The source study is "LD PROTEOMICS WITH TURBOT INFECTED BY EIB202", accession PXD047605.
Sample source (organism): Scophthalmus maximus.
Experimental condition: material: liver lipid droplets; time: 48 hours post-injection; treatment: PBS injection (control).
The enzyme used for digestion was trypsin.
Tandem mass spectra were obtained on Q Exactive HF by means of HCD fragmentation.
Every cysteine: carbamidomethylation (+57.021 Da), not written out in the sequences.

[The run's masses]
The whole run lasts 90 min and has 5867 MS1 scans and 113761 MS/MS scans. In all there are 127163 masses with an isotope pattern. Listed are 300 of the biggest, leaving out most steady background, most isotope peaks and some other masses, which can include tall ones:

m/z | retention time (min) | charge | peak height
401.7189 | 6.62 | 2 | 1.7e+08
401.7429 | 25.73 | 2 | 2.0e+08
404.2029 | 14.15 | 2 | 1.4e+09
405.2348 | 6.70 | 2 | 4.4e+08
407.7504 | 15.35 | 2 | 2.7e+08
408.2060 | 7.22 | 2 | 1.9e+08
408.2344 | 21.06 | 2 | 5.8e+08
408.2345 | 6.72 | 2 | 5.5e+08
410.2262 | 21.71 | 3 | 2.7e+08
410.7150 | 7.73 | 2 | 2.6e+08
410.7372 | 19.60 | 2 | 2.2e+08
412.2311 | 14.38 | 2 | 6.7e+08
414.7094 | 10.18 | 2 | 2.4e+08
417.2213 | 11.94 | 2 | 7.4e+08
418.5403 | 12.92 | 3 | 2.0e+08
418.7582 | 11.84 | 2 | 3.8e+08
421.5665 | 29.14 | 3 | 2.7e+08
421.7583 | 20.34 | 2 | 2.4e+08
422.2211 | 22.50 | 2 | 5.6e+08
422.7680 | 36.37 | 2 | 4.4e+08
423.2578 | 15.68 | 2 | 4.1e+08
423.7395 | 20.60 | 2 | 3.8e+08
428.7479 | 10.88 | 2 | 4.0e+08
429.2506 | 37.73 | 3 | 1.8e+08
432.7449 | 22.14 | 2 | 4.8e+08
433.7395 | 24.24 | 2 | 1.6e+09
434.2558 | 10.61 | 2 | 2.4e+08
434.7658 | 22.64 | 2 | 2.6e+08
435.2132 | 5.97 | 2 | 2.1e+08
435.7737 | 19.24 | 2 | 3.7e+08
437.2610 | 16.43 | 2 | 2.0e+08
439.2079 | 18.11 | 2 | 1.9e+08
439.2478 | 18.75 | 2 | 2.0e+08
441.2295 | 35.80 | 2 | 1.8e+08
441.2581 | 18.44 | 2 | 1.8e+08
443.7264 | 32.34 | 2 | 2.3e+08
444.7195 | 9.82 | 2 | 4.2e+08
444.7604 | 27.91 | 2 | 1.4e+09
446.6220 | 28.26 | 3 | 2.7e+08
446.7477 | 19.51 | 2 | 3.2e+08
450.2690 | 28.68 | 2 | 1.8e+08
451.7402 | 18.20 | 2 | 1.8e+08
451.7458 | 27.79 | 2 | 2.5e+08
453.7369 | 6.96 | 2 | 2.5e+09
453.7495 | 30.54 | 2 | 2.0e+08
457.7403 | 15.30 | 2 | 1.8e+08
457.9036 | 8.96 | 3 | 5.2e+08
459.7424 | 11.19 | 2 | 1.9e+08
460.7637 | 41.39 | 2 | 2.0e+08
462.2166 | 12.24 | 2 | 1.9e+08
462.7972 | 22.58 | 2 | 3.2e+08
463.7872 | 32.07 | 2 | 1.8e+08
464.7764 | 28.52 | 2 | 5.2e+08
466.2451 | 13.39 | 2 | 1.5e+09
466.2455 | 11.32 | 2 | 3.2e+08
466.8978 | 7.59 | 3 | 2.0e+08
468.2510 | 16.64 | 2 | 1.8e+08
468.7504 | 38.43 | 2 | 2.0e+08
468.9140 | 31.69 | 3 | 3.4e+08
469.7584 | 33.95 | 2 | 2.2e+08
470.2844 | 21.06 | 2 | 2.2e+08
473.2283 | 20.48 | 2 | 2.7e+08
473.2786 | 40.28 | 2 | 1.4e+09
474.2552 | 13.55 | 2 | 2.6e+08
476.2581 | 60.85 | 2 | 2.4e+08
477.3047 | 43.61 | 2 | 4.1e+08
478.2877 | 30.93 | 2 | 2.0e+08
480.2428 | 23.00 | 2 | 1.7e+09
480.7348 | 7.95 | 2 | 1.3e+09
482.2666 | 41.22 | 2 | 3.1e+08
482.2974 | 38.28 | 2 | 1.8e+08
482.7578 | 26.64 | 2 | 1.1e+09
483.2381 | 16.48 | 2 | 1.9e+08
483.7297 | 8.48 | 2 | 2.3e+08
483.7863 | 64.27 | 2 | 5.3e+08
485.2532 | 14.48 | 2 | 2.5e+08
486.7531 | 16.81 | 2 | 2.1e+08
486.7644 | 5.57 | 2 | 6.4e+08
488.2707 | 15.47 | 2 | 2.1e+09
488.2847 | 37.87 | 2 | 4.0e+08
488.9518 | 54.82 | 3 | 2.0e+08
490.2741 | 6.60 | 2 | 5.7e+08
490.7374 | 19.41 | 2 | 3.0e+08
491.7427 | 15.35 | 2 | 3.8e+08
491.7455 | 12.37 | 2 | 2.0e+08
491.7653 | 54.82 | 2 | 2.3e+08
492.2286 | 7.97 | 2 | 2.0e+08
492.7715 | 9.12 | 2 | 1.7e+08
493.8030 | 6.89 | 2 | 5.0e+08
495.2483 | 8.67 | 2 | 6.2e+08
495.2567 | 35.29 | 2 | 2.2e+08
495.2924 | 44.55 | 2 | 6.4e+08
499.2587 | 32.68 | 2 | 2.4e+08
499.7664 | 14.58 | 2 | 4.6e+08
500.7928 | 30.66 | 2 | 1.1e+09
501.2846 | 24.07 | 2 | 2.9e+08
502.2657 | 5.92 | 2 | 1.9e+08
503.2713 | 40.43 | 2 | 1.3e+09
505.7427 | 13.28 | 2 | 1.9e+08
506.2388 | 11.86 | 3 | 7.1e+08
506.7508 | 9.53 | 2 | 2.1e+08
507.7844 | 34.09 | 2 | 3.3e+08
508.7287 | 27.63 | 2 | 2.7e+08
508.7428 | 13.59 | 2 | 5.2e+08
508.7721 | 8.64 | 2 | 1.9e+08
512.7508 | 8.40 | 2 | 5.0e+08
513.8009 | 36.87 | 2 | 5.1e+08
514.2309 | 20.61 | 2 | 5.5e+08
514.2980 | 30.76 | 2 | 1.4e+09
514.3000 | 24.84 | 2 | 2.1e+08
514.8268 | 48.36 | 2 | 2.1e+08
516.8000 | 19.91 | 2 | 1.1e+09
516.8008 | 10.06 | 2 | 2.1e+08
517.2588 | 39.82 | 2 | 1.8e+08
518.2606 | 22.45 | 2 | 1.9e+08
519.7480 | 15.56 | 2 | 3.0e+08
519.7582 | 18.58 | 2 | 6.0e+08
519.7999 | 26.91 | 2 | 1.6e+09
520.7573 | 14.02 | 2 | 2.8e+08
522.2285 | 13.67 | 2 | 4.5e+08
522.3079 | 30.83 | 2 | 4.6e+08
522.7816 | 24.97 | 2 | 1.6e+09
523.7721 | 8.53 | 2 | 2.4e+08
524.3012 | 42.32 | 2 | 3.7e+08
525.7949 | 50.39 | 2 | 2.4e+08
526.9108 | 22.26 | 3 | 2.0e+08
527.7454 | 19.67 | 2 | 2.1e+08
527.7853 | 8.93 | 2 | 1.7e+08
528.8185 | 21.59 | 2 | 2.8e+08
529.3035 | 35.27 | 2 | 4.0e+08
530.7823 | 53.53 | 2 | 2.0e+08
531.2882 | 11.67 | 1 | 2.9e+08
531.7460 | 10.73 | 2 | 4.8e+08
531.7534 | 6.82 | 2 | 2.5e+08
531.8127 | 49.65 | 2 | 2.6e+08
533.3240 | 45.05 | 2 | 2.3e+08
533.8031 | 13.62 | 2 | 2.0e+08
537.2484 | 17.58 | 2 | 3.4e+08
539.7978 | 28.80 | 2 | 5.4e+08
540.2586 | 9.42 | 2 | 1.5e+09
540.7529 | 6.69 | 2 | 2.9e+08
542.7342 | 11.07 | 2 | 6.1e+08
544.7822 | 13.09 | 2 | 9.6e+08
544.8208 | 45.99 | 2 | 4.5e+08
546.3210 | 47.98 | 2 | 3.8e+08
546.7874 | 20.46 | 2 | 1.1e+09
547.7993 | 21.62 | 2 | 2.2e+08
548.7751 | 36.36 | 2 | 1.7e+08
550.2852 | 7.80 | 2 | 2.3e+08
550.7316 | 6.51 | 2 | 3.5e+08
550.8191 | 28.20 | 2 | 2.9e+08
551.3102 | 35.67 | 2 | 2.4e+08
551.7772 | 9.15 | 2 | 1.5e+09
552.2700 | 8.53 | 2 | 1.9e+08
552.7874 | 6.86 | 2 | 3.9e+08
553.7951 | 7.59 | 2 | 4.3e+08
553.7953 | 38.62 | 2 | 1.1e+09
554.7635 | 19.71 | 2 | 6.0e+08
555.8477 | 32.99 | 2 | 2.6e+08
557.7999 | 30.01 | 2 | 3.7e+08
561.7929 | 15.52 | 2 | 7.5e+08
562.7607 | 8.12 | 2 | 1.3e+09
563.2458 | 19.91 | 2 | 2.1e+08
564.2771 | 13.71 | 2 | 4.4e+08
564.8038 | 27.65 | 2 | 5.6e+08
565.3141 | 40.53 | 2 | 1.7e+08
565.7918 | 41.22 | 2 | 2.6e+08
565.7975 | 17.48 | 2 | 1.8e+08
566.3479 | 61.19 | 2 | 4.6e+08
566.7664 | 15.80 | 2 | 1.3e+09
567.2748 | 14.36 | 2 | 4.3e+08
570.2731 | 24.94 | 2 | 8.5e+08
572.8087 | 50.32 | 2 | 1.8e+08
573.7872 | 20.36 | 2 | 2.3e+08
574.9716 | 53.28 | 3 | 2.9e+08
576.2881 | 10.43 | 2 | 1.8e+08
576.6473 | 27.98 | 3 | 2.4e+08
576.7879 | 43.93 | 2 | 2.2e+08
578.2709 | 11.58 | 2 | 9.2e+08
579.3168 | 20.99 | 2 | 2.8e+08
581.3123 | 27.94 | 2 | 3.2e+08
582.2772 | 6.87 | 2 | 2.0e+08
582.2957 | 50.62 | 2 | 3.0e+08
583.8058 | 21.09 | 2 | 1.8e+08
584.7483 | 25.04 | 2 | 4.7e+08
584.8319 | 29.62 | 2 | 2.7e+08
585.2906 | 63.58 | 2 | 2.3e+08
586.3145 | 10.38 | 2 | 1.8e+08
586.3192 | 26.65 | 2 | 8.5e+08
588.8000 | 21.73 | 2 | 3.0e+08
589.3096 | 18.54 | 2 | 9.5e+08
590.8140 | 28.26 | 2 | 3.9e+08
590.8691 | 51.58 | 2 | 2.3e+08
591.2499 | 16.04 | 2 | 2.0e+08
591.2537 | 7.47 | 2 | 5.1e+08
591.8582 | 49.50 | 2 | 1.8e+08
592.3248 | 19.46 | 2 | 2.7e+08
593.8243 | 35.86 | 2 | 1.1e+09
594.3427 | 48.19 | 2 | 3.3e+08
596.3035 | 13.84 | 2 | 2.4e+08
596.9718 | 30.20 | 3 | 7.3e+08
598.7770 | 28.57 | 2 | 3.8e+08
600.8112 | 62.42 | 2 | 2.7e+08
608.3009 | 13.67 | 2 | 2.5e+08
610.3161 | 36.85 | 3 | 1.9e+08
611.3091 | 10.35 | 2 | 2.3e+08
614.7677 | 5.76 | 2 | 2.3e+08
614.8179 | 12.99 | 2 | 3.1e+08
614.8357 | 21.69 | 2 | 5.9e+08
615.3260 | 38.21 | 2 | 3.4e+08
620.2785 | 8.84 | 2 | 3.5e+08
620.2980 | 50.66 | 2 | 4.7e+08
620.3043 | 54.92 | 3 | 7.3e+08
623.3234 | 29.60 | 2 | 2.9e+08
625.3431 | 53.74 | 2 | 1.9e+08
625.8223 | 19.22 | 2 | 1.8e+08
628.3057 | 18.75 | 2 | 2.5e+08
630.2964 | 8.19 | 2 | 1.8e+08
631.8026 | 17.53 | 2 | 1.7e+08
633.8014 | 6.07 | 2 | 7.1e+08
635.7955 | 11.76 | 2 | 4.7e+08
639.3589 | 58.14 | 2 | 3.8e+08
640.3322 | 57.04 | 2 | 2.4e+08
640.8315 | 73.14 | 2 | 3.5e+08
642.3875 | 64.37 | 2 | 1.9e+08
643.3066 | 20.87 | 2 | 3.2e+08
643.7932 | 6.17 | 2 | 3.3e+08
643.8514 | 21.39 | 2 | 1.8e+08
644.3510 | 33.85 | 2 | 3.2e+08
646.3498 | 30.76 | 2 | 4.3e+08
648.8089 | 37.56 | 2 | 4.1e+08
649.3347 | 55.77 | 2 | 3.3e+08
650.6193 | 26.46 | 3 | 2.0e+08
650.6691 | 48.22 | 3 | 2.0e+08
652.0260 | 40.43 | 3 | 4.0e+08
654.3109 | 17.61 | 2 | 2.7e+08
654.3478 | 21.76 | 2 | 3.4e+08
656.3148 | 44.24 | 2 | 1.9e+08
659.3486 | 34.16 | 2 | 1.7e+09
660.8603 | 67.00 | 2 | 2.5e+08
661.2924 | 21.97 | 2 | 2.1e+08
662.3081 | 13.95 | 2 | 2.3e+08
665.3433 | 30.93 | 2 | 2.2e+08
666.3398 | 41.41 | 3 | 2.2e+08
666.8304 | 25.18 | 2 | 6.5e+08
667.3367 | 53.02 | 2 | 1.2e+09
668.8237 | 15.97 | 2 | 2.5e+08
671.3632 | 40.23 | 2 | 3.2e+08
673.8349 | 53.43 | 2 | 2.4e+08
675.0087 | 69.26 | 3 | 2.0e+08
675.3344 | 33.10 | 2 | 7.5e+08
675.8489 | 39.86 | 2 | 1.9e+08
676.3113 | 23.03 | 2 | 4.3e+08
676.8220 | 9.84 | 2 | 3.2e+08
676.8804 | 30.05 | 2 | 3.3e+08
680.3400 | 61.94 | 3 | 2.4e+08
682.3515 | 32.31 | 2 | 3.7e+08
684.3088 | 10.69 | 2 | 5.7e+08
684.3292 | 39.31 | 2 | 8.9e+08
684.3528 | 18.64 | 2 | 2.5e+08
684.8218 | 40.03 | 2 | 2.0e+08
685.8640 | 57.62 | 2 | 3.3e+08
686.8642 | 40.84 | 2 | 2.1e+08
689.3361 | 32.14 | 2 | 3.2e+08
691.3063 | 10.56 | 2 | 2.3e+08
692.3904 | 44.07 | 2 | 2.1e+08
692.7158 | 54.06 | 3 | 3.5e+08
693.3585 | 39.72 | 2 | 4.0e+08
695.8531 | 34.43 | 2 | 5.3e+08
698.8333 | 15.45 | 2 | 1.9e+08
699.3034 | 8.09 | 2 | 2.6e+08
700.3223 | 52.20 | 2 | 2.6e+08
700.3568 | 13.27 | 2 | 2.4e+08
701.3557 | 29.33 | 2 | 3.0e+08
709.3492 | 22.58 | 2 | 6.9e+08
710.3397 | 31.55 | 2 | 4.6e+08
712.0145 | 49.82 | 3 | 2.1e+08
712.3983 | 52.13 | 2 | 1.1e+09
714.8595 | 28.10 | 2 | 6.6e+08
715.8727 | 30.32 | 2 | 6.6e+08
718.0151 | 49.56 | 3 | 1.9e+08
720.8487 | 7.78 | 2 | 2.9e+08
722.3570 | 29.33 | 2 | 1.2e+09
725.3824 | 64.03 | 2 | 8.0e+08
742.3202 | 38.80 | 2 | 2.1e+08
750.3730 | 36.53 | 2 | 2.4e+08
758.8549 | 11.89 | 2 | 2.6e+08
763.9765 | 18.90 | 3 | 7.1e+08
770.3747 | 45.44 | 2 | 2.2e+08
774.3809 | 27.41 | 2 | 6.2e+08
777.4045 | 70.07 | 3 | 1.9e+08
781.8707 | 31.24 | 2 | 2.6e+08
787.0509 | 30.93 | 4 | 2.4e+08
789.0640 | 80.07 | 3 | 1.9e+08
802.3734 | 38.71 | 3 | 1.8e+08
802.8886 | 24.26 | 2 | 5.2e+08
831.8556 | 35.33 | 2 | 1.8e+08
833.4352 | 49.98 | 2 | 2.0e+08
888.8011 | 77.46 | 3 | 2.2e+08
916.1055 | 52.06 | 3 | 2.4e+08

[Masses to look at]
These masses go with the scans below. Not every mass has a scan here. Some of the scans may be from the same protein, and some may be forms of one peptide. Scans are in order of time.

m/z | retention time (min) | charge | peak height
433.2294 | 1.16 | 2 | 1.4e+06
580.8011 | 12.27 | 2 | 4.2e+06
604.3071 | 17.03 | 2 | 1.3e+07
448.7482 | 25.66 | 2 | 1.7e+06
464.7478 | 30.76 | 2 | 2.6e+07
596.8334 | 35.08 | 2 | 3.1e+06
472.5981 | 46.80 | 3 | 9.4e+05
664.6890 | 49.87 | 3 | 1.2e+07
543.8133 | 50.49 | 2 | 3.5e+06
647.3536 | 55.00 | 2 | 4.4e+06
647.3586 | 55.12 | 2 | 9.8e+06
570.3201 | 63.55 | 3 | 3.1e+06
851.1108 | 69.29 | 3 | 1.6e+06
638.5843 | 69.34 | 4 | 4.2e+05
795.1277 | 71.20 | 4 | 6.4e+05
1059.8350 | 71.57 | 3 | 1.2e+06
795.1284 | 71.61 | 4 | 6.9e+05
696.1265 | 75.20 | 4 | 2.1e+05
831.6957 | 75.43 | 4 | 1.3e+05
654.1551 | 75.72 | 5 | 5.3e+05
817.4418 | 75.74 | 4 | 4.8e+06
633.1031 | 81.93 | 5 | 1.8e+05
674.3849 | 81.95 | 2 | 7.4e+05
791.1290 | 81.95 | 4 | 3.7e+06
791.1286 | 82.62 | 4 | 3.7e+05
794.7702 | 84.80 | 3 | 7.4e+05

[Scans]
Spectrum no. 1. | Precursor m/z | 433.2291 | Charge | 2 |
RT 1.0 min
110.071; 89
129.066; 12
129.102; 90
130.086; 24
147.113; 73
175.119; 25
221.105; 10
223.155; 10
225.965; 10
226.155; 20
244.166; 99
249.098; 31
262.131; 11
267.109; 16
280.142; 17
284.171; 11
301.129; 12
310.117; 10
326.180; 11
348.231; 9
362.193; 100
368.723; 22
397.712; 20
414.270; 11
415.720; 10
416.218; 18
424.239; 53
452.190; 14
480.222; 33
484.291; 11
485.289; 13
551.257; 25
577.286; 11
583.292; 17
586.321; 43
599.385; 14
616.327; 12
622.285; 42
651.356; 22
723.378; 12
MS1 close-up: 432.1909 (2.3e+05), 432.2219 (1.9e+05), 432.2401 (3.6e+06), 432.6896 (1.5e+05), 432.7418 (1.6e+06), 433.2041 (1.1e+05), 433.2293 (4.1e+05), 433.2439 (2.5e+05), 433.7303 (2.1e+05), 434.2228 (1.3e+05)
Interpreted peaks: y1 +K (147.113), y2 +P (244.166), y4 +VA (414.270), y6 +GD (586.321), y7 +H (723.378), y7^2+ (362.193), y8^2+ +A (397.712), b3 +AAH (280.142), b5 +GD (452.190), b6 +V (551.257), y1-H2O (129.102), y1-NH3 (130.086), y2-H2O (226.155), b3-H2O (262.131), internal HGD (310.117), imm(H) (110.071)
Top hit: AAHGDVAPK (confidence 0.99)

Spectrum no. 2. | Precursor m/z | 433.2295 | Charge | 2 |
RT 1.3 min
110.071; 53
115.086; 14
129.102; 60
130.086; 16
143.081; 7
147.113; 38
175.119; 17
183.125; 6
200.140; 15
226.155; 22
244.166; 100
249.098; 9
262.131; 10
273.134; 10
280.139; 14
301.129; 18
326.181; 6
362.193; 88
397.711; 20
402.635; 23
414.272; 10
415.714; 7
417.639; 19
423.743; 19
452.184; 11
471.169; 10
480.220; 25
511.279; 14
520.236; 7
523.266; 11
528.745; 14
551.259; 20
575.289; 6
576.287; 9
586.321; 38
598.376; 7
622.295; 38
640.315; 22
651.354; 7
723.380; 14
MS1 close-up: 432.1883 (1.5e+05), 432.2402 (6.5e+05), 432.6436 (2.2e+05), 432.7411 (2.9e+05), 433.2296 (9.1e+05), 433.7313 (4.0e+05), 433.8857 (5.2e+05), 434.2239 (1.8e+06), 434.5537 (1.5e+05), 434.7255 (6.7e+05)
The same precursor as scan 1 and at about the same time. Shared peaks include that scan's b6, y1, y2, y4, y6, y7, y7^2+ and y8^2+.
Interpreted peaks: y1 +K (147.113), y2 +P (244.166), y4 +VA (414.272), y6 +GD (586.321), y7 +H (723.380), y7^2+ (362.193), y8^2+ +A (397.711), b2 +AA (143.081), b3 +H (280.139), b5 +GD (452.184), b6 +V (551.259), b7 +A (622.295), y1-H2O (129.102), y1-NH3 (130.086), y2-H2O (226.155), b3-H2O (262.131), a2 (115.086), a6 (523.266), imm(H) (110.071)
Top hit: AAHGDVAPK (confidence 0.99)

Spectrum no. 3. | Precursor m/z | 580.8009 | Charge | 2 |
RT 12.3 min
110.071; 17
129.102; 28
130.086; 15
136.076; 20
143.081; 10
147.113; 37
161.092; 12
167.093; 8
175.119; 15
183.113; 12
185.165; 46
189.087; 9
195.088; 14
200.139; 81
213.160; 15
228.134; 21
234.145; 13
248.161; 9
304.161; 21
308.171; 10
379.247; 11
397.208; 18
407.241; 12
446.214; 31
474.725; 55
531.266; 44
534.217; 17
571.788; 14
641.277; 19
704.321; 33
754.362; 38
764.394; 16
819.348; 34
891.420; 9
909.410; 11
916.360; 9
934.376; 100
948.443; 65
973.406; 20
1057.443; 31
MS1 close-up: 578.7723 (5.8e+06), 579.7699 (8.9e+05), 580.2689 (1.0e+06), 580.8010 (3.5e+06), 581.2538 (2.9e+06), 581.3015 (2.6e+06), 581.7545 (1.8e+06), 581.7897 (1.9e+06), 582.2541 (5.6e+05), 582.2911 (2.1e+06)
Interpreted peaks: y1 +K (147.113), y2 +S (234.145), y3 +Y (397.208), y5 +ED (641.277), y6 +I (754.362), y7 +H (891.420), y7^2+ (446.214), y8 +G (948.443), y8^2+ (474.725), y9^2+ +L (531.266), b2 +VL (213.160), b4 +GH (407.241), b7 +IED (764.394), y1-H2O (129.102), y1-NH3 (130.086), a2 (185.165), a4 (379.247), internal GH-CO (167.093), internal GH (195.088), internal LGH (308.171), imm(H) (110.071), imm(Y) (136.076)
Top hit: VLGHIEDYSK (confidence 0.99)
Likely co-fragmented peptide: NLDDGLDDER [z=2] - y1 (175.119), b2 (228.134), y2 (304.161), y4 (534.217), y6 (704.321), y7 (819.348), y8 (934.376)

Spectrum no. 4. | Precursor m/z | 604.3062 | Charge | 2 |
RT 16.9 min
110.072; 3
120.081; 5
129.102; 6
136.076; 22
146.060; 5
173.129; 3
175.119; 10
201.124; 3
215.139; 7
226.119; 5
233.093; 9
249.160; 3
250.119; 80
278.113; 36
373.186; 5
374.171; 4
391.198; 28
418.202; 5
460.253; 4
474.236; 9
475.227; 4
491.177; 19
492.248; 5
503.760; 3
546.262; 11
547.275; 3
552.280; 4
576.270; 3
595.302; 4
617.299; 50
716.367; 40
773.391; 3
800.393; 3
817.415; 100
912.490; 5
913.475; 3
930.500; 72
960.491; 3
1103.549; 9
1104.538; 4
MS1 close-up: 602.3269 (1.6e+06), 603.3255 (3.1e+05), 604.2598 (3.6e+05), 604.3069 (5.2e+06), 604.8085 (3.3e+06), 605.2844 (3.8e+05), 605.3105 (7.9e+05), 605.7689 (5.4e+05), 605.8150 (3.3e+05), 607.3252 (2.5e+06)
Interpreted peaks: y1 +R (175.119), y3 +NE (418.202), y4 +Q (546.262), y5 +A (617.299), y6 +V (716.367), y7 +T (817.415), y8 +L (930.500), b2 +NY (278.113), b3 +L (391.198), b4 +T (492.248), y7-NH3 (800.393), y8-H2O (912.490), y8-NH3 (913.475), b3-H2O (373.186), b3-NH3 (374.171), b4-H2O (474.236), a2 (250.119), precursor-H2O^2+ (595.302), internal TV-CO (173.129), internal TV (201.124), internal LT (215.139), imm(Y) (136.076)
Top hit: NYLTVAQNER (confidence 0.99)

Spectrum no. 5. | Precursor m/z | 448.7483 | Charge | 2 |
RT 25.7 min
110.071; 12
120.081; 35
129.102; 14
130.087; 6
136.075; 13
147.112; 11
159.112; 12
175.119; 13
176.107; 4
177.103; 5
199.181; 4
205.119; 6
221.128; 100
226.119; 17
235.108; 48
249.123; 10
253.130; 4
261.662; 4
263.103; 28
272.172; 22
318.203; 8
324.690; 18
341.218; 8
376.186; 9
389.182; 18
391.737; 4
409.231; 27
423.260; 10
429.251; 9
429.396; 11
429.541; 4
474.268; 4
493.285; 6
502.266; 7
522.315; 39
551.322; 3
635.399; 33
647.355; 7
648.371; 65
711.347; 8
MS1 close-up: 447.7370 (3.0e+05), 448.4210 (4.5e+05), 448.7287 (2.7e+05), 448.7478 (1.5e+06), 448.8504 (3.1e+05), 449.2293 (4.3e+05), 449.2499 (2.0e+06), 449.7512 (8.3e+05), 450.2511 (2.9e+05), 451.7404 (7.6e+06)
Interpreted peaks: y1 +K (147.112), y3 +YL (423.260), y4 +Q (551.322), y5 +P (648.371), y5^2+ (324.690), b2 +TF (249.123), y1-H2O (129.102), y1-NH3 (130.087), a2 (221.128), internal PQ (226.119), internal PQY (389.182), internal PQYL (502.266), imm(F) (120.081), imm(Y) (136.075)
Top hit: TFPQYLK (confidence 0.60)

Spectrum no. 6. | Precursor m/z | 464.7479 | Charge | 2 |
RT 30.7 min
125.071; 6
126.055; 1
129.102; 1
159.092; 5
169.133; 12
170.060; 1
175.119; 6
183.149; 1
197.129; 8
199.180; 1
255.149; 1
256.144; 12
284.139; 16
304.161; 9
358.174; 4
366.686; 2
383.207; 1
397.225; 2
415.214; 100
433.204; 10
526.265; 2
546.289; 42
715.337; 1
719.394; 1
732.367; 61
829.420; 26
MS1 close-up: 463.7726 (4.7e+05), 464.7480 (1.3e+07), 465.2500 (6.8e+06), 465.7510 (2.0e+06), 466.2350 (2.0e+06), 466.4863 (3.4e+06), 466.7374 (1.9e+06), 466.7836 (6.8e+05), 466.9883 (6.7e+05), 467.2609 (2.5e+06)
Interpreted peaks: y1 +R (175.119), y2 +E (304.161), y3 +E (433.204), y4 +L (546.289), y5 +W (732.367), y5^2+ (366.686), y6 +P (829.420), y6^2+ (415.214), b2 +VP (197.129), b3 +W (383.207), y5-NH3 (715.337), y5-NH3^2+ (358.174), a2 (169.133), internal PW-CO (256.144), internal PW (284.139), internal PWL (397.225), internal PWLE (526.265), imm(W) (159.092)
Top hit: VPWLEER (confidence 0.99)

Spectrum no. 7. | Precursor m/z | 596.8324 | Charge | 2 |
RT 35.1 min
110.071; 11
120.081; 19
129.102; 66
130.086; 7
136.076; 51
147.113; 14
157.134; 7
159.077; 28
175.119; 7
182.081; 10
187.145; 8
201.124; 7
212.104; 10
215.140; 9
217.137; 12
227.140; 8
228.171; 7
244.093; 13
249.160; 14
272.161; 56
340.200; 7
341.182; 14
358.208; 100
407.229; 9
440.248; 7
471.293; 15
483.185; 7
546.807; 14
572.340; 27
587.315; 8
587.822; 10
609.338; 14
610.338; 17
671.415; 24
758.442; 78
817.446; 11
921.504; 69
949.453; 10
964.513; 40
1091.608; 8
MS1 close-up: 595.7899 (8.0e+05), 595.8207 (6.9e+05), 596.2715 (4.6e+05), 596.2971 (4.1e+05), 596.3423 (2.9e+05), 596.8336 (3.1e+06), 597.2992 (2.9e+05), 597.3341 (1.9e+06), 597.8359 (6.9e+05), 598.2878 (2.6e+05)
Interpreted peaks: y1 +K (147.113), y3 +PN (358.208), y4 +L (471.293), y5 +T (572.340), y6 +V (671.415), y7 +S (758.442), y8 +Y (921.504), y10 +GL (1091.608), b2 +TG (159.077), b3 +L (272.161), y1-H2O (129.102), y1-NH3 (130.086), y3-H2O (340.200), y3-NH3 (341.182), b8-H2O (817.446), precursor-H2O^2+ (587.822), internal TL-CO (187.145), internal VT (201.124), internal PN (212.104), internal TL (215.140), imm(Y) (136.076)
Top hit: TGLYSVTLPNK (confidence 0.99)

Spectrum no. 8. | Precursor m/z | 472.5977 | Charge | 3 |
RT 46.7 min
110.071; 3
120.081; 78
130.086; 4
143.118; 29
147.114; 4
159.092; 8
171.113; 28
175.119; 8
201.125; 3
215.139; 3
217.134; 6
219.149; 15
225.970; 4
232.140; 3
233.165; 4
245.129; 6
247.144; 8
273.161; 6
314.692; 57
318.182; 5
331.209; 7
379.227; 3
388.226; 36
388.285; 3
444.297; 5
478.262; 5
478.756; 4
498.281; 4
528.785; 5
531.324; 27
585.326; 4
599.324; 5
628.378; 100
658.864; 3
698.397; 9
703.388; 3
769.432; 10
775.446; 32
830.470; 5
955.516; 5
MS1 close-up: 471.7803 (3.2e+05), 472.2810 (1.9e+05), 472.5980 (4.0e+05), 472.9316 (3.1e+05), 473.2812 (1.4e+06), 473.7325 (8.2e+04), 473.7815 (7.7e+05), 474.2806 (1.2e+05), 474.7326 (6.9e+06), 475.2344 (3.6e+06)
Interpreted peaks: y1 +R (175.119), y4 +HSV (498.281), y5 +T (599.324), y6 +V (698.397), y7 +A (769.432), y8 +W (955.516), y8^2+ (478.262), y9^2+ +T (528.785), y10^2+ +L (585.326), y11^2+ +F (658.864), b2 +VF (247.144), a2 (219.149), imm(H) (110.071), imm(F) (120.081), imm(W) (159.092)
Top hit: VFLTWAVTHSVR (confidence 0.99)

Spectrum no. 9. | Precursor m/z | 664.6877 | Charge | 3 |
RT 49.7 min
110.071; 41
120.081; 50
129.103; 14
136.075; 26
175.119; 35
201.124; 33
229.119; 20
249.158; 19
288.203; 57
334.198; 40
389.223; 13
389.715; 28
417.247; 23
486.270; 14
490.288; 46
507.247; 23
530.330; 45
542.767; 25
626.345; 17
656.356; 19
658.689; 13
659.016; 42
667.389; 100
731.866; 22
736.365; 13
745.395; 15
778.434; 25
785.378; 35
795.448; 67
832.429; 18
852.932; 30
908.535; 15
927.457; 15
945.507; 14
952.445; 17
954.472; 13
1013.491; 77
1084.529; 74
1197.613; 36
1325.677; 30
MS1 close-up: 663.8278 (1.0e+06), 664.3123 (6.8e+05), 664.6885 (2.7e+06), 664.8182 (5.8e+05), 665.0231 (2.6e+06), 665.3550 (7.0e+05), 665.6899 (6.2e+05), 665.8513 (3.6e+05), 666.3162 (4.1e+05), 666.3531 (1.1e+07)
Interpreted peaks: y1 +R (175.119), y2 +I (288.203), y3 +E (417.247), y4 +I (530.330), y5 +H (667.389), y5^2+ (334.198), y6 +Q (795.448), y7 +L (908.535), y8^2+ +A (490.288), y16^3+ (626.345), b4 (486.270), b7 +PSD (785.378), b9 +LD (1013.491), b9^2+ (507.247), b10 +A (1084.529), b10^2+ (542.767), b11 +L (1197.613), b12 +Q (1325.677), b13^2+ +H (731.866), b15^2+ +IE (852.932), y6-H2O^2+ (389.223), y6-NH3^2+ (389.715), precursor-H2O^3+ (658.689), precursor-NH3^3+ (659.016), internal DL-CO (201.124), internal DL (229.119), imm(H) (110.071)
Top hit: DTLRPSDLDALQHIEIR (confidence 0.99)

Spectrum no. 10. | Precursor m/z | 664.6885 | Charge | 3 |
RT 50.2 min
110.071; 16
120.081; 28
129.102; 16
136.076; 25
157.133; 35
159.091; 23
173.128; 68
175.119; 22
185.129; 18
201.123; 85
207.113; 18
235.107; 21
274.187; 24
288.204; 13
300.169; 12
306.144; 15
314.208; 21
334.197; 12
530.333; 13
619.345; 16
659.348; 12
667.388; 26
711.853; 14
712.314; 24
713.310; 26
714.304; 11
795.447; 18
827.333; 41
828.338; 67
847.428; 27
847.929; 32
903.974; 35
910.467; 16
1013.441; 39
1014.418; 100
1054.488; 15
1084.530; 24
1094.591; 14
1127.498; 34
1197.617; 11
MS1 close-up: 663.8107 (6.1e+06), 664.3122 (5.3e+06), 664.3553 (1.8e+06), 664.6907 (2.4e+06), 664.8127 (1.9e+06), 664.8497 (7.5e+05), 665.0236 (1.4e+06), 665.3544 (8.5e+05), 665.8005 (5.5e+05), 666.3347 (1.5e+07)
The same precursor as scan 9 and at about the same time. The peaks in common include scan 9's b10, b11, y1, y2, y4, y5, y5^2+ and y6.
Interpreted peaks: y1 +R (175.119), y2 +I (288.204), y4 +IE (530.333), y5 +H (667.388), y5^2+ (334.197), y6 +Q (795.447), y9 +DAL (1094.591), b10 (1084.530), b11 +L (1197.617), imm(H) (110.071)
Top hit: DTLRPSDLDALQHIEIR (confidence 0.90)

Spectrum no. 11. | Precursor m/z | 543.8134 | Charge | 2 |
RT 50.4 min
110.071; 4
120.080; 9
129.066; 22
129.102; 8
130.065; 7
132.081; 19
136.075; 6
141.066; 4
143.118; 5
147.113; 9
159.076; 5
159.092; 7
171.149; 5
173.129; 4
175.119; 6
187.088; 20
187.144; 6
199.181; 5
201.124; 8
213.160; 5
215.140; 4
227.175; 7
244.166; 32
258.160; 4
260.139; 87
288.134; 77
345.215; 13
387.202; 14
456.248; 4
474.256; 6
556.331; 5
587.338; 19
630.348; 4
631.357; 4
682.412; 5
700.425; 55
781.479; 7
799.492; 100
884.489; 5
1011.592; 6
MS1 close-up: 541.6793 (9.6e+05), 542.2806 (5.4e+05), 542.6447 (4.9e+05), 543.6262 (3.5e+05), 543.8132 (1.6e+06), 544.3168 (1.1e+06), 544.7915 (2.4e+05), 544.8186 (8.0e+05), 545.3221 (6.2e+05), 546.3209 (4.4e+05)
Interpreted peaks: y1 +K (147.113), y2 +P (244.166), y3 +T (345.215), y4 +E (474.256), y5 +L (587.338), y6 +L (700.425), y7 +V (799.492), b2 +TW (288.134), b3 +V (387.202), y1-H2O (129.102), y4-H2O (456.248), y6-H2O (682.412), y7-H2O (781.479), a2 (260.139), internal LL-CO (199.181), internal VL (213.160), internal LL (227.175), imm(W) (159.092)
Top hit: TWVLLETPK (confidence 0.99)

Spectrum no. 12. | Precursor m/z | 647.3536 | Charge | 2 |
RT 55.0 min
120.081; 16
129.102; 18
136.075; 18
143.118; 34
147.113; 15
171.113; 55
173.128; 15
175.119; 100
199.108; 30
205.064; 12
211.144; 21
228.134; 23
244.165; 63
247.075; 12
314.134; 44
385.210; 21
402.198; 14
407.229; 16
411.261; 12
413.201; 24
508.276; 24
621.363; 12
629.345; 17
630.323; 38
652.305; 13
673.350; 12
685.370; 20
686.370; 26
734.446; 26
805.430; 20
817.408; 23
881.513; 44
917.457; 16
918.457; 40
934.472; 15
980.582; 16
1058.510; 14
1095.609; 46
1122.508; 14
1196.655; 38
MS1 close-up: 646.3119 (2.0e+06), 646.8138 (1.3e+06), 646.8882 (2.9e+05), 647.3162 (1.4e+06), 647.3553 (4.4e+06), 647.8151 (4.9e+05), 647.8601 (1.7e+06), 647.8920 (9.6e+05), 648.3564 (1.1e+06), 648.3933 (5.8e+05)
Interpreted peaks: y1 +K (147.113), y2 +P (244.165), y3 +Y (407.229), y4 +T (508.276), y5 +I (621.363), y6 +L (734.446), y7 +F (881.513), y8 +V (980.582), y9 +D (1095.609), y10 +T (1196.655), b2 +PT (199.108), b3 +D (314.134), b4 +V (413.201), b6 +FL (673.350), y1-H2O (129.102), a2 (171.113), a4 (385.210), imm(F) (120.081), imm(Y) (136.075)
Top hit: PTDVFLITYPK (confidence 0.90)

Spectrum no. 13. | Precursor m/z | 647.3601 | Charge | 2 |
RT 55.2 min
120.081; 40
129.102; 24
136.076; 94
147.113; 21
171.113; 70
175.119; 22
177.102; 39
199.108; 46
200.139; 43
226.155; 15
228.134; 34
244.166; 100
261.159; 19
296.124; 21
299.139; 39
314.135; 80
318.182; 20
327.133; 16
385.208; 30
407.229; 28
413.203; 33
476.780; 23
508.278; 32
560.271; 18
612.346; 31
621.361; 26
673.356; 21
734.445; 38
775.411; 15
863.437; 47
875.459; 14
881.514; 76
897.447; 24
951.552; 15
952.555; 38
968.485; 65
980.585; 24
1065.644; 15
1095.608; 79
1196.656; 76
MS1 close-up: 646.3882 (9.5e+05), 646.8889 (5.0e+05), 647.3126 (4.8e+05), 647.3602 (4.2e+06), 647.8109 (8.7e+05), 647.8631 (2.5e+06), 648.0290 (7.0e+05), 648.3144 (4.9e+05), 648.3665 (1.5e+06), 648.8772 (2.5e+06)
The same precursor as scan 12 and at about the same time. The peaks in common include that scan's y3, y4, y5, y6, y7, y8, y9 and y10.
Interpreted peaks: y1 +K (147.113), y2 +P (244.166), y3 +Y (407.229), y4 +T (508.278), y5 +I (621.361), y6 +L (734.445), y7 +F (881.514), y8 +V (980.585), y9 +D (1095.608), y10 +T (1196.656), b2 +PT (199.108), b3 +D (314.135), b4 +V (413.203), b5 +F (560.271), b6 +L (673.356), y1-H2O (129.102), y2-H2O (226.155), b3-H2O (296.124), a2 (171.113), a4 (385.208), internal FL (261.159), imm(F) (120.081), imm(Y) (136.076)
Top hit: PTDVFLITYPK (confidence 0.99)

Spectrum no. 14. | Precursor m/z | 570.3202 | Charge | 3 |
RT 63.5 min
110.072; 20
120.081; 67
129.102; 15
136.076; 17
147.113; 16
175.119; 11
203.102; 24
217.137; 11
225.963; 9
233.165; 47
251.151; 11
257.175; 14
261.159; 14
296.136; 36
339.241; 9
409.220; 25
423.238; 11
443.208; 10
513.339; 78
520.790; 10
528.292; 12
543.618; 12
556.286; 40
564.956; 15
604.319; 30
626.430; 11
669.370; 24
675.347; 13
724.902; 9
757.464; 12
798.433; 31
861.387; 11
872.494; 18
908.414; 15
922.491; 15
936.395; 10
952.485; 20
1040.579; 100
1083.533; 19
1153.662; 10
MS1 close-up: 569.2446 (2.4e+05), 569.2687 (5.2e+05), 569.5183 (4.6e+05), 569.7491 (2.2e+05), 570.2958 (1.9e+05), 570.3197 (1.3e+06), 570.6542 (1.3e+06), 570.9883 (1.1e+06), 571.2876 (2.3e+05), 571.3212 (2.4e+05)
Interpreted peaks: y1 +K (147.113), y5 (513.339), y5^2+ (257.175), y6 +L (626.430), y7 +M (757.464), y8 +D (872.494), y10 +PA (1040.579), y10^2+ (520.790), y11 +L (1153.662), y14^2+ +GTH (724.902), y15^2+ +F (798.433), b2 +IF (261.159), b5 +GTH (556.286), b6 +L (669.370), b9 +PAD (952.485), b10 +M (1083.533), y1-H2O (129.102), a2 (233.165), a5 (528.292), internal HL (251.151), internal GTH (296.136), internal GTHL (409.220), imm(H) (110.072), imm(F) (120.081)
Top hit: IFGTHLPADMLPLGVK (confidence 0.99)

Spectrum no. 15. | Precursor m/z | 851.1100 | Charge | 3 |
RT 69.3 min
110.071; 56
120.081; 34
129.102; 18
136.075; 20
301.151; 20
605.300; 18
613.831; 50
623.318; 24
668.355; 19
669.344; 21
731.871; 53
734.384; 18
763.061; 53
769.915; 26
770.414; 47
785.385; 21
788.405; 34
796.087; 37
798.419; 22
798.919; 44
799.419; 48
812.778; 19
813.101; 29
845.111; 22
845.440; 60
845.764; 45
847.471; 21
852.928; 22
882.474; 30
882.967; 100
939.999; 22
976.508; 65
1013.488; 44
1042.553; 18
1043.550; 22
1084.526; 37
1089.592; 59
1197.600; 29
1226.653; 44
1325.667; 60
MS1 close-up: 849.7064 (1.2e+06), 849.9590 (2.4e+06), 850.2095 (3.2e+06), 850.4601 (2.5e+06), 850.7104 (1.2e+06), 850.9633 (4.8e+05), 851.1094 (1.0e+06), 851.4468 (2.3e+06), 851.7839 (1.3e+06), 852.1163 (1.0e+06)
Relative to scan 10, the neutral mass is about 559.26 Da heavier. The peaks in common include scan 10's b10 and b11. Shifted by that mass, divided by the ion's charge: scan 10's y1 to 734.384 (y6 here), y2 to 847.471 (y7 here), y4 to 1089.592 (y9 here), y5 to 1226.653 (y10 here), y5^2+ to 613.831 (y10^2+ here).
Interpreted peaks: y6 (734.384), y7 +I (847.471), y8 +E (976.508), y9 +I (1089.592), y10 +H (1226.653), y10^2+ (613.831), y13^2+ +ALQ (769.915), b7 (785.385), b9 +LD (1013.488), b10 +A (1084.526), b11 +L (1197.600), b12 +Q (1325.667), b13^2+ +H (731.871), b14^2+ +I (788.405), b15^2+ +E (852.928), y11-NH3^2+ (669.344), precursor-H2O^3+ (845.111), precursor-NH3^3+ (845.440), imm(H) (110.071), imm(F) (120.081), y13^2+ iso1 (770.414)
Top hit: DTLRPSDLDALQHIEIRPTDVF (confidence 0.90)

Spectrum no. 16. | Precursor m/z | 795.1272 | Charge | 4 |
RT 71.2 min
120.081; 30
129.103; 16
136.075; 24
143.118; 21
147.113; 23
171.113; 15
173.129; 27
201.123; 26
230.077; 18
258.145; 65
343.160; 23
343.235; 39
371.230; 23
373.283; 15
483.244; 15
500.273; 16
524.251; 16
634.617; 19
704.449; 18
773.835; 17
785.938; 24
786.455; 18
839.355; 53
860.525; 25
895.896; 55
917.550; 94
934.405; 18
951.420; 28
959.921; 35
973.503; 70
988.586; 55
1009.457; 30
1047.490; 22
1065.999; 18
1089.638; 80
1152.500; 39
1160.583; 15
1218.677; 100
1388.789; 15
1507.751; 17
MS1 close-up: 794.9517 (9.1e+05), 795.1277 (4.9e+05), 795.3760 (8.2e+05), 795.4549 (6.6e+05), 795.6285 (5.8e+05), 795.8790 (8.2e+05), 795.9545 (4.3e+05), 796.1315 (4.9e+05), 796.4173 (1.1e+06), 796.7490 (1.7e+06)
Interpreted peaks: y4 (483.244), y10 (1152.500), y14^2+ (773.835), y15^2+ +M (839.355), y16^2+ +I (895.896), y17^2+ +Q (959.921), y18^2+ +V (1009.457), y19^2+ +L (1065.999), b8 (934.405), b9 +I (1047.490), b10 +L (1160.583), y17-NH3^2+ (951.420), internal GTV (258.145)
Top hit: SGTVWM(ox)QQILVQIMDAAHPEQAEDGHNR (confidence 0.90)

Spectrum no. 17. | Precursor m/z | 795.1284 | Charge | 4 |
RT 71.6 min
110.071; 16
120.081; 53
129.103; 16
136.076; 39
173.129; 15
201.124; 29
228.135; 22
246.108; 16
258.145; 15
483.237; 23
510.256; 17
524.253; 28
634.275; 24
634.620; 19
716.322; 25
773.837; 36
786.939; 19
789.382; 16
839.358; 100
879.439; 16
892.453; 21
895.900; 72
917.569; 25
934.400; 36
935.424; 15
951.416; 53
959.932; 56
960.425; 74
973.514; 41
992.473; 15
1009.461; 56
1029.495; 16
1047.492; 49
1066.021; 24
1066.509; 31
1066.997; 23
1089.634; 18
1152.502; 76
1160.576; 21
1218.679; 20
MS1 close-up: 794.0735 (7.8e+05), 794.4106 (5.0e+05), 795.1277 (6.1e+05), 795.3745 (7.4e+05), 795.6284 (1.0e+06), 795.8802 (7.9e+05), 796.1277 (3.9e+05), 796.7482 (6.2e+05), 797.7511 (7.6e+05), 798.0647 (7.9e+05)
Same precursor as scan 16 and at about the same time. The peaks in common include that scan's b10, y4, y10, y14^2+, y15^2+, y16^2+, y17^2+ and y18^2+.
Interpreted peaks: y4 (483.237), y10 (1152.502), y13^2+ +AAH (716.322), y14^2+ +D (773.837), y15^2+ +M (839.358), y16^2+ +I (895.900), y17^2+ +Q (959.932), y18^2+ +V (1009.461), b3 +SGT (246.108), b8 (934.400), b9 +I (1047.492), b10 +L (1160.576), y17-NH3^2+ (951.416), b9-H2O (1029.495), internal TV-CO (173.129), internal TV (201.124), internal VQ (228.135), internal GTV (258.145), imm(H) (110.071)
Top hit: SGTVWM(ox)QQILVQIMDAAHPEQAEDGHNR (confidence 0.90)

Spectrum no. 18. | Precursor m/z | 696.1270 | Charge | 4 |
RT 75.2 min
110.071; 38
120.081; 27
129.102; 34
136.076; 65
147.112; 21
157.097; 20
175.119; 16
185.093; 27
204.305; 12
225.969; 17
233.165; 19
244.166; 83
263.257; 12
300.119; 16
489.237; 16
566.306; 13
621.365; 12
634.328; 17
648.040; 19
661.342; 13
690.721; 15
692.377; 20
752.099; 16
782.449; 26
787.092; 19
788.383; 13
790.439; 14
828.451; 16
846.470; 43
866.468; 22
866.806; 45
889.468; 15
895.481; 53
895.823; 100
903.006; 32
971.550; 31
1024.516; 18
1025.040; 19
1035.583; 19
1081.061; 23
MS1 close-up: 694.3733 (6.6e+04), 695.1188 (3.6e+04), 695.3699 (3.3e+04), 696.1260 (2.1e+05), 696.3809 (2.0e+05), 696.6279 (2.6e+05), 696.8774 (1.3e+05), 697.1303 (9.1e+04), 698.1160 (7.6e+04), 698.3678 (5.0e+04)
Against scan 13, the neutral mass is about 1487.77 Da heavier. Shared peaks include scan 13's y1, y2 and y5.
Interpreted peaks: y1 +K (147.112), y2 +P (244.166), y5 +ITY (621.365), y14^2+ (846.470), y15^2+ +I (903.006), y16^2+ +H (971.550), y16^3+ (648.040), y17^2+ +Q (1035.583), y17^3+ (690.721), y19^3+ +AL (752.099), y20^3+ +D (790.439), y22^3+ +DL (866.468), y23^3+ +S (895.481), b2 +PS (185.093), b3 +D (300.119), b9^2+ (489.237), b17^3+ (634.328), b18^2+ +F (1024.516), b19^2+ +L (1081.061), y1-H2O (129.102), a2 (157.097), imm(H) (110.071), imm(F) (120.081), imm(Y) (136.076), y22^3+ iso1 (866.806), y23^3+ iso1 (895.823)
Top hit: PSDLDALQHIEIRPTDVFLITYPK (confidence 0.99)

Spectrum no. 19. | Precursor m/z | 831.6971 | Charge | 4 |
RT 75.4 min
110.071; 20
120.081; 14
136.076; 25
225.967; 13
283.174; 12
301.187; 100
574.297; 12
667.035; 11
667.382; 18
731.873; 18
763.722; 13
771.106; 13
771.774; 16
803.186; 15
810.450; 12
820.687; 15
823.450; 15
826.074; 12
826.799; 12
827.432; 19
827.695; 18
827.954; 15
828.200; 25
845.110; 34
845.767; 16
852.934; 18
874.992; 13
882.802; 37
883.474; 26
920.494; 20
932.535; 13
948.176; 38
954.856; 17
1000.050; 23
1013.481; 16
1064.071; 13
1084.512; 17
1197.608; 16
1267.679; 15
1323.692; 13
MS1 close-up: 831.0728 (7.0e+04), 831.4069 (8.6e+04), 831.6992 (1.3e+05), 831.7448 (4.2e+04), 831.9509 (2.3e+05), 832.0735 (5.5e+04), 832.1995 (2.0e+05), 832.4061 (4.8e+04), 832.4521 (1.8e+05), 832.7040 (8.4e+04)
Interpreted peaks: no assignments
Top hit: none found

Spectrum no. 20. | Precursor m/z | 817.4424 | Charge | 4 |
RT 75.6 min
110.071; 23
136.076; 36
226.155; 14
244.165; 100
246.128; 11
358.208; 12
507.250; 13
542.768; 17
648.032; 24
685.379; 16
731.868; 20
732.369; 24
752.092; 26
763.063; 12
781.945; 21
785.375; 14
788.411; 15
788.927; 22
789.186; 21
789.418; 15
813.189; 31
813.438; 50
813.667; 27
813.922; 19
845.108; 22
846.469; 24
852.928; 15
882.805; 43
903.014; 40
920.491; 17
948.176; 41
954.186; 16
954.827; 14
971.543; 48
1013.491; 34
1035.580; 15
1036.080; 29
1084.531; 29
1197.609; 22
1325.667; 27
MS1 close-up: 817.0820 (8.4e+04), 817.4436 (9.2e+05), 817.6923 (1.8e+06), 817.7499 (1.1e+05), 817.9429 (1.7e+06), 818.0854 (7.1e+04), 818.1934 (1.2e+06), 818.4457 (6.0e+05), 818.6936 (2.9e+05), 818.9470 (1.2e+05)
Against scan 18, this peptide measures about 485.26 Da heavier. Recurring here: that scan's y2, y14^2+, y15^2+, y16^2+, y16^3+, y17^2+ and y19^3+. Shifted by that mass, divided by the ion's charge: scan 18's b3 to 785.375 (b7 here), b9^2+ to 731.868 (b13^2+ here).
Interpreted peaks: y2 +PK (244.165), y13^2+ (781.945), y14^2+ +E (846.469), y15^2+ +I (903.014), y16^2+ +H (971.543), y16^3+ (648.032), y17^2+ +Q (1035.580), y19^3+ +AL (752.092), b7 (785.375), b9 +LD (1013.491), b9^2+ (507.250), b10 +A (1084.531), b10^2+ (542.768), b11 +L (1197.609), b12 +Q (1325.667), b13^2+ +H (731.868), b14^2+ +I (788.411), b15^2+ +E (852.928), b20^3+ (763.063), b22^3+ +VF (845.108), b23^3+ +L (882.805), b24^3+ +I (920.491), b25^3+ +T (954.186), y2-H2O (226.155), y4-NH3^2+ (246.128), precursor-NH3^4+ (813.189), imm(H) (110.071), imm(Y) (136.076), b13^2+ iso1 (732.369), precursor-NH3^4+ iso1 (813.438), y17^2+ iso1 (1036.080)
Top hit: DTLRPSDLDALQHIEIRPTDVFLITYPK (confidence 0.99)

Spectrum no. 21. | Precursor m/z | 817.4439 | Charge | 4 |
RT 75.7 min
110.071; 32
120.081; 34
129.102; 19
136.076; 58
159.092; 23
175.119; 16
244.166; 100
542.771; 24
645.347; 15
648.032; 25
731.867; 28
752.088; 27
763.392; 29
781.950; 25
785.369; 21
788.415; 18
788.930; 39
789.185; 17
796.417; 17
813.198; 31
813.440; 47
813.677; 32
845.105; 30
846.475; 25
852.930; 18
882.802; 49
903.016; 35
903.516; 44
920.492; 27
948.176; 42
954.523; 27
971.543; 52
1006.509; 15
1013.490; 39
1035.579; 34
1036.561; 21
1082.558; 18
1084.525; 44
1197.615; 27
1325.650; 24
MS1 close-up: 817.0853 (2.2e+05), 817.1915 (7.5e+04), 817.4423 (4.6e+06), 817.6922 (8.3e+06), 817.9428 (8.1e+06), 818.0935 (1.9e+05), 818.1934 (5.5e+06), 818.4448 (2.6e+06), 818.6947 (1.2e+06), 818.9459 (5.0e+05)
Same precursor as scan 20 and at about the same time. Shared peaks include scan 20's y2, y13^2+, y14^2+, y15^2+, y16^2+, y16^3+, y17^2+ and y19^3+.
Interpreted peaks: y2 +PK (244.166), y13^2+ (781.950), y14^2+ +E (846.475), y15^2+ +I (903.016), y16^2+ +H (971.543), y16^3+ (648.032), y17^2+ +Q (1035.579), y19^3+ +AL (752.088), b7 (785.369), b9 +LD (1013.490), b10 +A (1084.525), b10^2+ (542.771), b11 +L (1197.615), b13^2+ +QH (731.867), b14^2+ +I (788.415), b15^2+ +E (852.930), b22^3+ (845.105), b23^3+ +L (882.802), b24^3+ +I (920.492), y1-H2O (129.102), imm(H) (110.071), imm(F) (120.081), imm(Y) (136.076), y15^2+ iso1 (903.516)
Top hit: DTLRPSDLDALQHIEIRPTDVFLITYPK (confidence 0.90)

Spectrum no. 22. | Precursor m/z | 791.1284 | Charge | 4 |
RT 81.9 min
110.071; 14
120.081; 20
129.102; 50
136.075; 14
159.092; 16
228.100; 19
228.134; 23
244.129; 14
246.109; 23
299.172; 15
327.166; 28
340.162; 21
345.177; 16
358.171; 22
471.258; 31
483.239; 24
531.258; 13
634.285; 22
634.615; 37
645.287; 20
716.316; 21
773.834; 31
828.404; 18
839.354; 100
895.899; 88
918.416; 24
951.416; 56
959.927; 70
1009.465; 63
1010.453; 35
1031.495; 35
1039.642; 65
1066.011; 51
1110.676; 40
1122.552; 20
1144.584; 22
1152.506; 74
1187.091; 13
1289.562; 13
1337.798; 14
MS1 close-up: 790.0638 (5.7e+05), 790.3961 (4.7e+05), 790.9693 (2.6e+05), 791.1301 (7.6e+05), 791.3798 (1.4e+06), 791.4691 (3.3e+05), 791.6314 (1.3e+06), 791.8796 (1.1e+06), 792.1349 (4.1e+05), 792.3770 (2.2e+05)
Relative to scan 16, the neutral mass is about 16.00 Da lighter. Recurring here: scan 16's y4, y10, y14^2+, y15^2+, y16^2+, y17^2+, y18^2+ and y19^2+. Shifted by that mass: that scan's b8 to 918.416, b9 to 1031.495, b10 to 1144.584.
Interpreted peaks: y4 (483.239), y10 (1152.506), y11 +H (1289.562), y11^2+ (645.287), y13^2+ +AA (716.316), y14^2+ +D (773.834), y15^2+ +M (839.354), y16^2+ +I (895.899), y17^2+ +Q (959.927), y18^2+ +V (1009.465), y19^2+ +L (1066.011), y20^2+ +I (1122.552), b3 +SGT (246.109), b4 +V (345.177), b5 +W (531.258), b8 +MQQ (918.416), b9 +I (1031.495), b10 +L (1144.584), y17-NH3^2+ (951.416), b3-H2O (228.100), b4-H2O (327.166), internal VQ (228.134), imm(H) (110.071), imm(W) (159.092)
Top hit: SGTVWMQQILVQIMDAAHPEQAEDGHNR (confidence 0.99)

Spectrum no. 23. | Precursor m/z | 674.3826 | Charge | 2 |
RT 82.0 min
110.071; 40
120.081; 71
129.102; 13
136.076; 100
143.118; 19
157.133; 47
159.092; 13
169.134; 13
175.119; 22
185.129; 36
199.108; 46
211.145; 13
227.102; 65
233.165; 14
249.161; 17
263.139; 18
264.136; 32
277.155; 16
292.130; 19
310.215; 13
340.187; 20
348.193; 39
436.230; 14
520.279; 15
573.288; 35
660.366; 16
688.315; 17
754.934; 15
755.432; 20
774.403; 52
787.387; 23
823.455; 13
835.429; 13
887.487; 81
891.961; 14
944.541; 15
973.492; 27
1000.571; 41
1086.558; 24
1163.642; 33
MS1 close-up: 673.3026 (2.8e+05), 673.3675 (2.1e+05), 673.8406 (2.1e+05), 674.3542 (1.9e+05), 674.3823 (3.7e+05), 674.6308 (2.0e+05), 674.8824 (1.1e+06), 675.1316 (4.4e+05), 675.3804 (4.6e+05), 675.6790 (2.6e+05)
Interpreted peaks: y1 +R (175.119), y4 +WIW (660.366), y5 +N (774.403), y6 +I (887.487), y7 +L (1000.571), y8 +Y (1163.642), b2 +AL (185.129), b3 +Y (348.193), a2 (157.133), internal LY-CO (249.161), internal LY (277.155), imm(Y) (136.076), imm(W) (159.092)
Top hit: ALYLINWIWR (confidence 0.99)
Likely co-fragmented peptide: PELAVENVVVHPLVLLSVVDHFNR [z=4] - b2 (227.102), b3 (340.187), y3 (436.230), y4 (573.288), y5 (688.315), y6 (787.387), y8 (973.492)

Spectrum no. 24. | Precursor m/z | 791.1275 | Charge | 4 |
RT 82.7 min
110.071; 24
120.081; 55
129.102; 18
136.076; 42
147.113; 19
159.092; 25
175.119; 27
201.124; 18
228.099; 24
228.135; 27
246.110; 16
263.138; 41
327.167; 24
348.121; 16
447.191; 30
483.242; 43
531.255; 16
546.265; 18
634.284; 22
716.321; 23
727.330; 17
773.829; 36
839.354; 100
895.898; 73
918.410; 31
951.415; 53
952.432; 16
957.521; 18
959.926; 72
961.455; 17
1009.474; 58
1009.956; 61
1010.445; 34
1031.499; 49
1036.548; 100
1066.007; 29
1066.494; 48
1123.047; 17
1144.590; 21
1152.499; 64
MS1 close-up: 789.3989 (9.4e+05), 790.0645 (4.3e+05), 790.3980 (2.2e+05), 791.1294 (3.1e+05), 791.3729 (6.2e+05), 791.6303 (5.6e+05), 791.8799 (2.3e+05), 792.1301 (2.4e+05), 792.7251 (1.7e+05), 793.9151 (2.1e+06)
Same precursor as scan 22. Shared peaks include that scan's y10, y13^2+, y14^2+, y15^2+, y16^2+, y17^2+, y18^2+ and y19^2+.
Interpreted peaks: y1 +R (175.119), y4 +GHN (483.242), y10 (1152.499), y13^2+ +AAH (716.321), y14^2+ +D (773.829), y15^2+ +M (839.354), y16^2+ +I (895.898), y17^2+ +Q (959.926), y18^2+ +V (1009.474), y19^2+ +L (1066.007), b3 +SGT (246.110), b5 +VW (531.255), b8 +MQQ (918.410), b9 +I (1031.499), b10 +L (1144.590), y17-NH3^2+ (951.415), b3-H2O (228.099), b4-H2O (327.167), internal TV (201.124), internal VQ (228.135), imm(H) (110.071), imm(W) (159.092)
Top hit: SGTVWMQQILVQIMDAAHPEQAEDGHNR (confidence 0.90)

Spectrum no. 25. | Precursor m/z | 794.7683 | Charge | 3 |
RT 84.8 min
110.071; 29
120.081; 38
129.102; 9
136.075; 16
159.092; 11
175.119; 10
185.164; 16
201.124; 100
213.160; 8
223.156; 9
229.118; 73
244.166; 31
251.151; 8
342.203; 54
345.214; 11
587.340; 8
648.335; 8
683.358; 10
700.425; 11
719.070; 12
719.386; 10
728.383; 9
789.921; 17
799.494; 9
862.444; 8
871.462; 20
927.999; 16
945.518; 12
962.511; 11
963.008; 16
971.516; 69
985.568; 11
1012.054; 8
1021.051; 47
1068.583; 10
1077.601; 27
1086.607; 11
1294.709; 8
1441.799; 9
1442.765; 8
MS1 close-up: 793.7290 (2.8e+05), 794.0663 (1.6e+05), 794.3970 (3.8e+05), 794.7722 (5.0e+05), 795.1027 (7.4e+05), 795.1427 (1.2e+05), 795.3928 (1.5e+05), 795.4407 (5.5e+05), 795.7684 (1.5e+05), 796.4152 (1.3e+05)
Against scan 11, this peptide measures about 1295.67 Da heavier. Recurring here: that scan's y2, y3, y5, y6 and y7.
Interpreted peaks: y2 +PK (244.166), y3 +T (345.214), y5 +LE (587.340), y6 +L (700.425), y7 +V (799.494), y8 +W (985.568), y11 +AHT (1294.709), y13^2+ +HF (789.921), y14^2+ +Y (871.462), y15^2+ +L (927.999), y16^2+ +S (971.516), y17^2+ +V (1021.051), y18^2+ +L (1077.601), b2 +DI (229.118), b3 +L (342.203), y1-H2O (129.102), y14-H2O^2+ (862.444), y16-H2O^2+ (962.511), y16-NH3^2+ (963.008), y17-H2O^2+ (1012.054), y18-H2O^2+ (1068.583), a2 (201.124), internal LV-CO (185.164), internal LV (213.160), imm(H) (110.071), imm(F) (120.081), imm(Y) (136.075), imm(W) (159.092)
Top hit: DILVSLYHFAHTWVLLETPK (confidence 0.99)

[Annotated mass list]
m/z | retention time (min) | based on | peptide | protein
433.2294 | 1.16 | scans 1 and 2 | AAHGDVAPK | Adenylate cyclase type 5 (A0A2U9CAJ7)
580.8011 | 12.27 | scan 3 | VLGHIEDYSK | Adenylate cyclase type 5 (A0A2U9CAJ7)
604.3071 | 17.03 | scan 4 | NYLTVAQNER | Sulfotransferase (A0A8D2ZP17)
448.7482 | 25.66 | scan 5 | TFPQYLK (uncertain) | aldoab, if the peptide is right
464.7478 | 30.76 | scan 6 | VPWLEER | Sulfotransferase (A0A8D2ZP17)
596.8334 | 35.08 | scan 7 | TGLYSVTLPNK | Adenylate cyclase type 5 (A0A2U9CAJ7)
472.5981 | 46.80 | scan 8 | VFLTWAVTHSVR | Adenylate cyclase type 5 (A0A2U9CAJ7)
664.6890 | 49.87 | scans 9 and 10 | DTLRPSDLDALQHIEIR | Sulfotransferase (A0A8D2ZP17)
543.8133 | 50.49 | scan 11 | TWVLLETPK | Sulfotransferase (A0A8D2ZP17)
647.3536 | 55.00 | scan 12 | PTDVFLITYPK | Sulfotransferase (A0A8D2ZP17)
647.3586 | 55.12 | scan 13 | PTDVFLITYPK | Sulfotransferase (A0A8D2ZP17)
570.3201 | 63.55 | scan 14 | IFGTHLPADMLPLGVK | Sulfotransferase (A0A8D2ZP17)
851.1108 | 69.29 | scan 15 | DTLRPSDLDALQHIEIRPTDVF | Sulfotransferase (A0A8D2ZP17)
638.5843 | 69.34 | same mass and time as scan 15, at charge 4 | DTLRPSDLDALQHIEIRPTDVF | Sulfotransferase (A0A8D2ZP17)
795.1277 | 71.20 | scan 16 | SGTVWM(ox)QQILVQIMDAAHPEQAEDGHNR | Sulfotransferase (A0A8D2ZP17)
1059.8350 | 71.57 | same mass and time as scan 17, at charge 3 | SGTVWM(ox)QQILVQIMDAAHPEQAEDGHNR | Sulfotransferase (A0A8D2ZP17)
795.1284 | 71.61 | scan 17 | SGTVWM(ox)QQILVQIMDAAHPEQAEDGHNR | Sulfotransferase (A0A8D2ZP17)
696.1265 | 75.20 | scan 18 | PSDLDALQHIEIRPTDVFLITYPK | Sulfotransferase (A0A8D2ZP17)
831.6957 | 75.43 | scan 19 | unlabelled | -
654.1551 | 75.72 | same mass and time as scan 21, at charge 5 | DTLRPSDLDALQHIEIRPTDVFLITYPK | Sulfotransferase (A0A8D2ZP17)
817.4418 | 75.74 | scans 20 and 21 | DTLRPSDLDALQHIEIRPTDVFLITYPK | Sulfotransferase (A0A8D2ZP17)
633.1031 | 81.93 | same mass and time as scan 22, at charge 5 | SGTVWMQQILVQIMDAAHPEQAEDGHNR | Sulfotransferase (A0A8D2ZP17)
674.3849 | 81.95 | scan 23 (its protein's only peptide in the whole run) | ALYLINWIWR | ER lumen protein-retaining receptor (A0A6A4RSP5) (rests on one peptide)
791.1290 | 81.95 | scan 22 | SGTVWMQQILVQIMDAAHPEQAEDGHNR | Sulfotransferase (A0A8D2ZP17)
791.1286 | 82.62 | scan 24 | SGTVWMQQILVQIMDAAHPEQAEDGHNR | Sulfotransferase (A0A8D2ZP17)
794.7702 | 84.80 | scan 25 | DILVSLYHFAHTWVLLETPK | Sulfotransferase (A0A8D2ZP17)

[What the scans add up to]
- Scans 1, 2, 3, 7 and 8: 4 peptides of Adenylate cyclase type 5 (SMAX5B_001136, A0A2U9CAJ7). These scans cover residues 11-19, 105-116, 187-197 and 233-242 of its 1510 residues.
- Scans 4, 6, 9, 10, 11, 12, 13, 14, 15, 16, 17, 18, 20, 21, 22, 24 and 25: 11 peptides of Sulfotransferase (LOC118287723, A0A8D2ZP17). These scans cover residues 84-139, 142-148, 162-177, 192-211 and 322-331 of its 353 residues.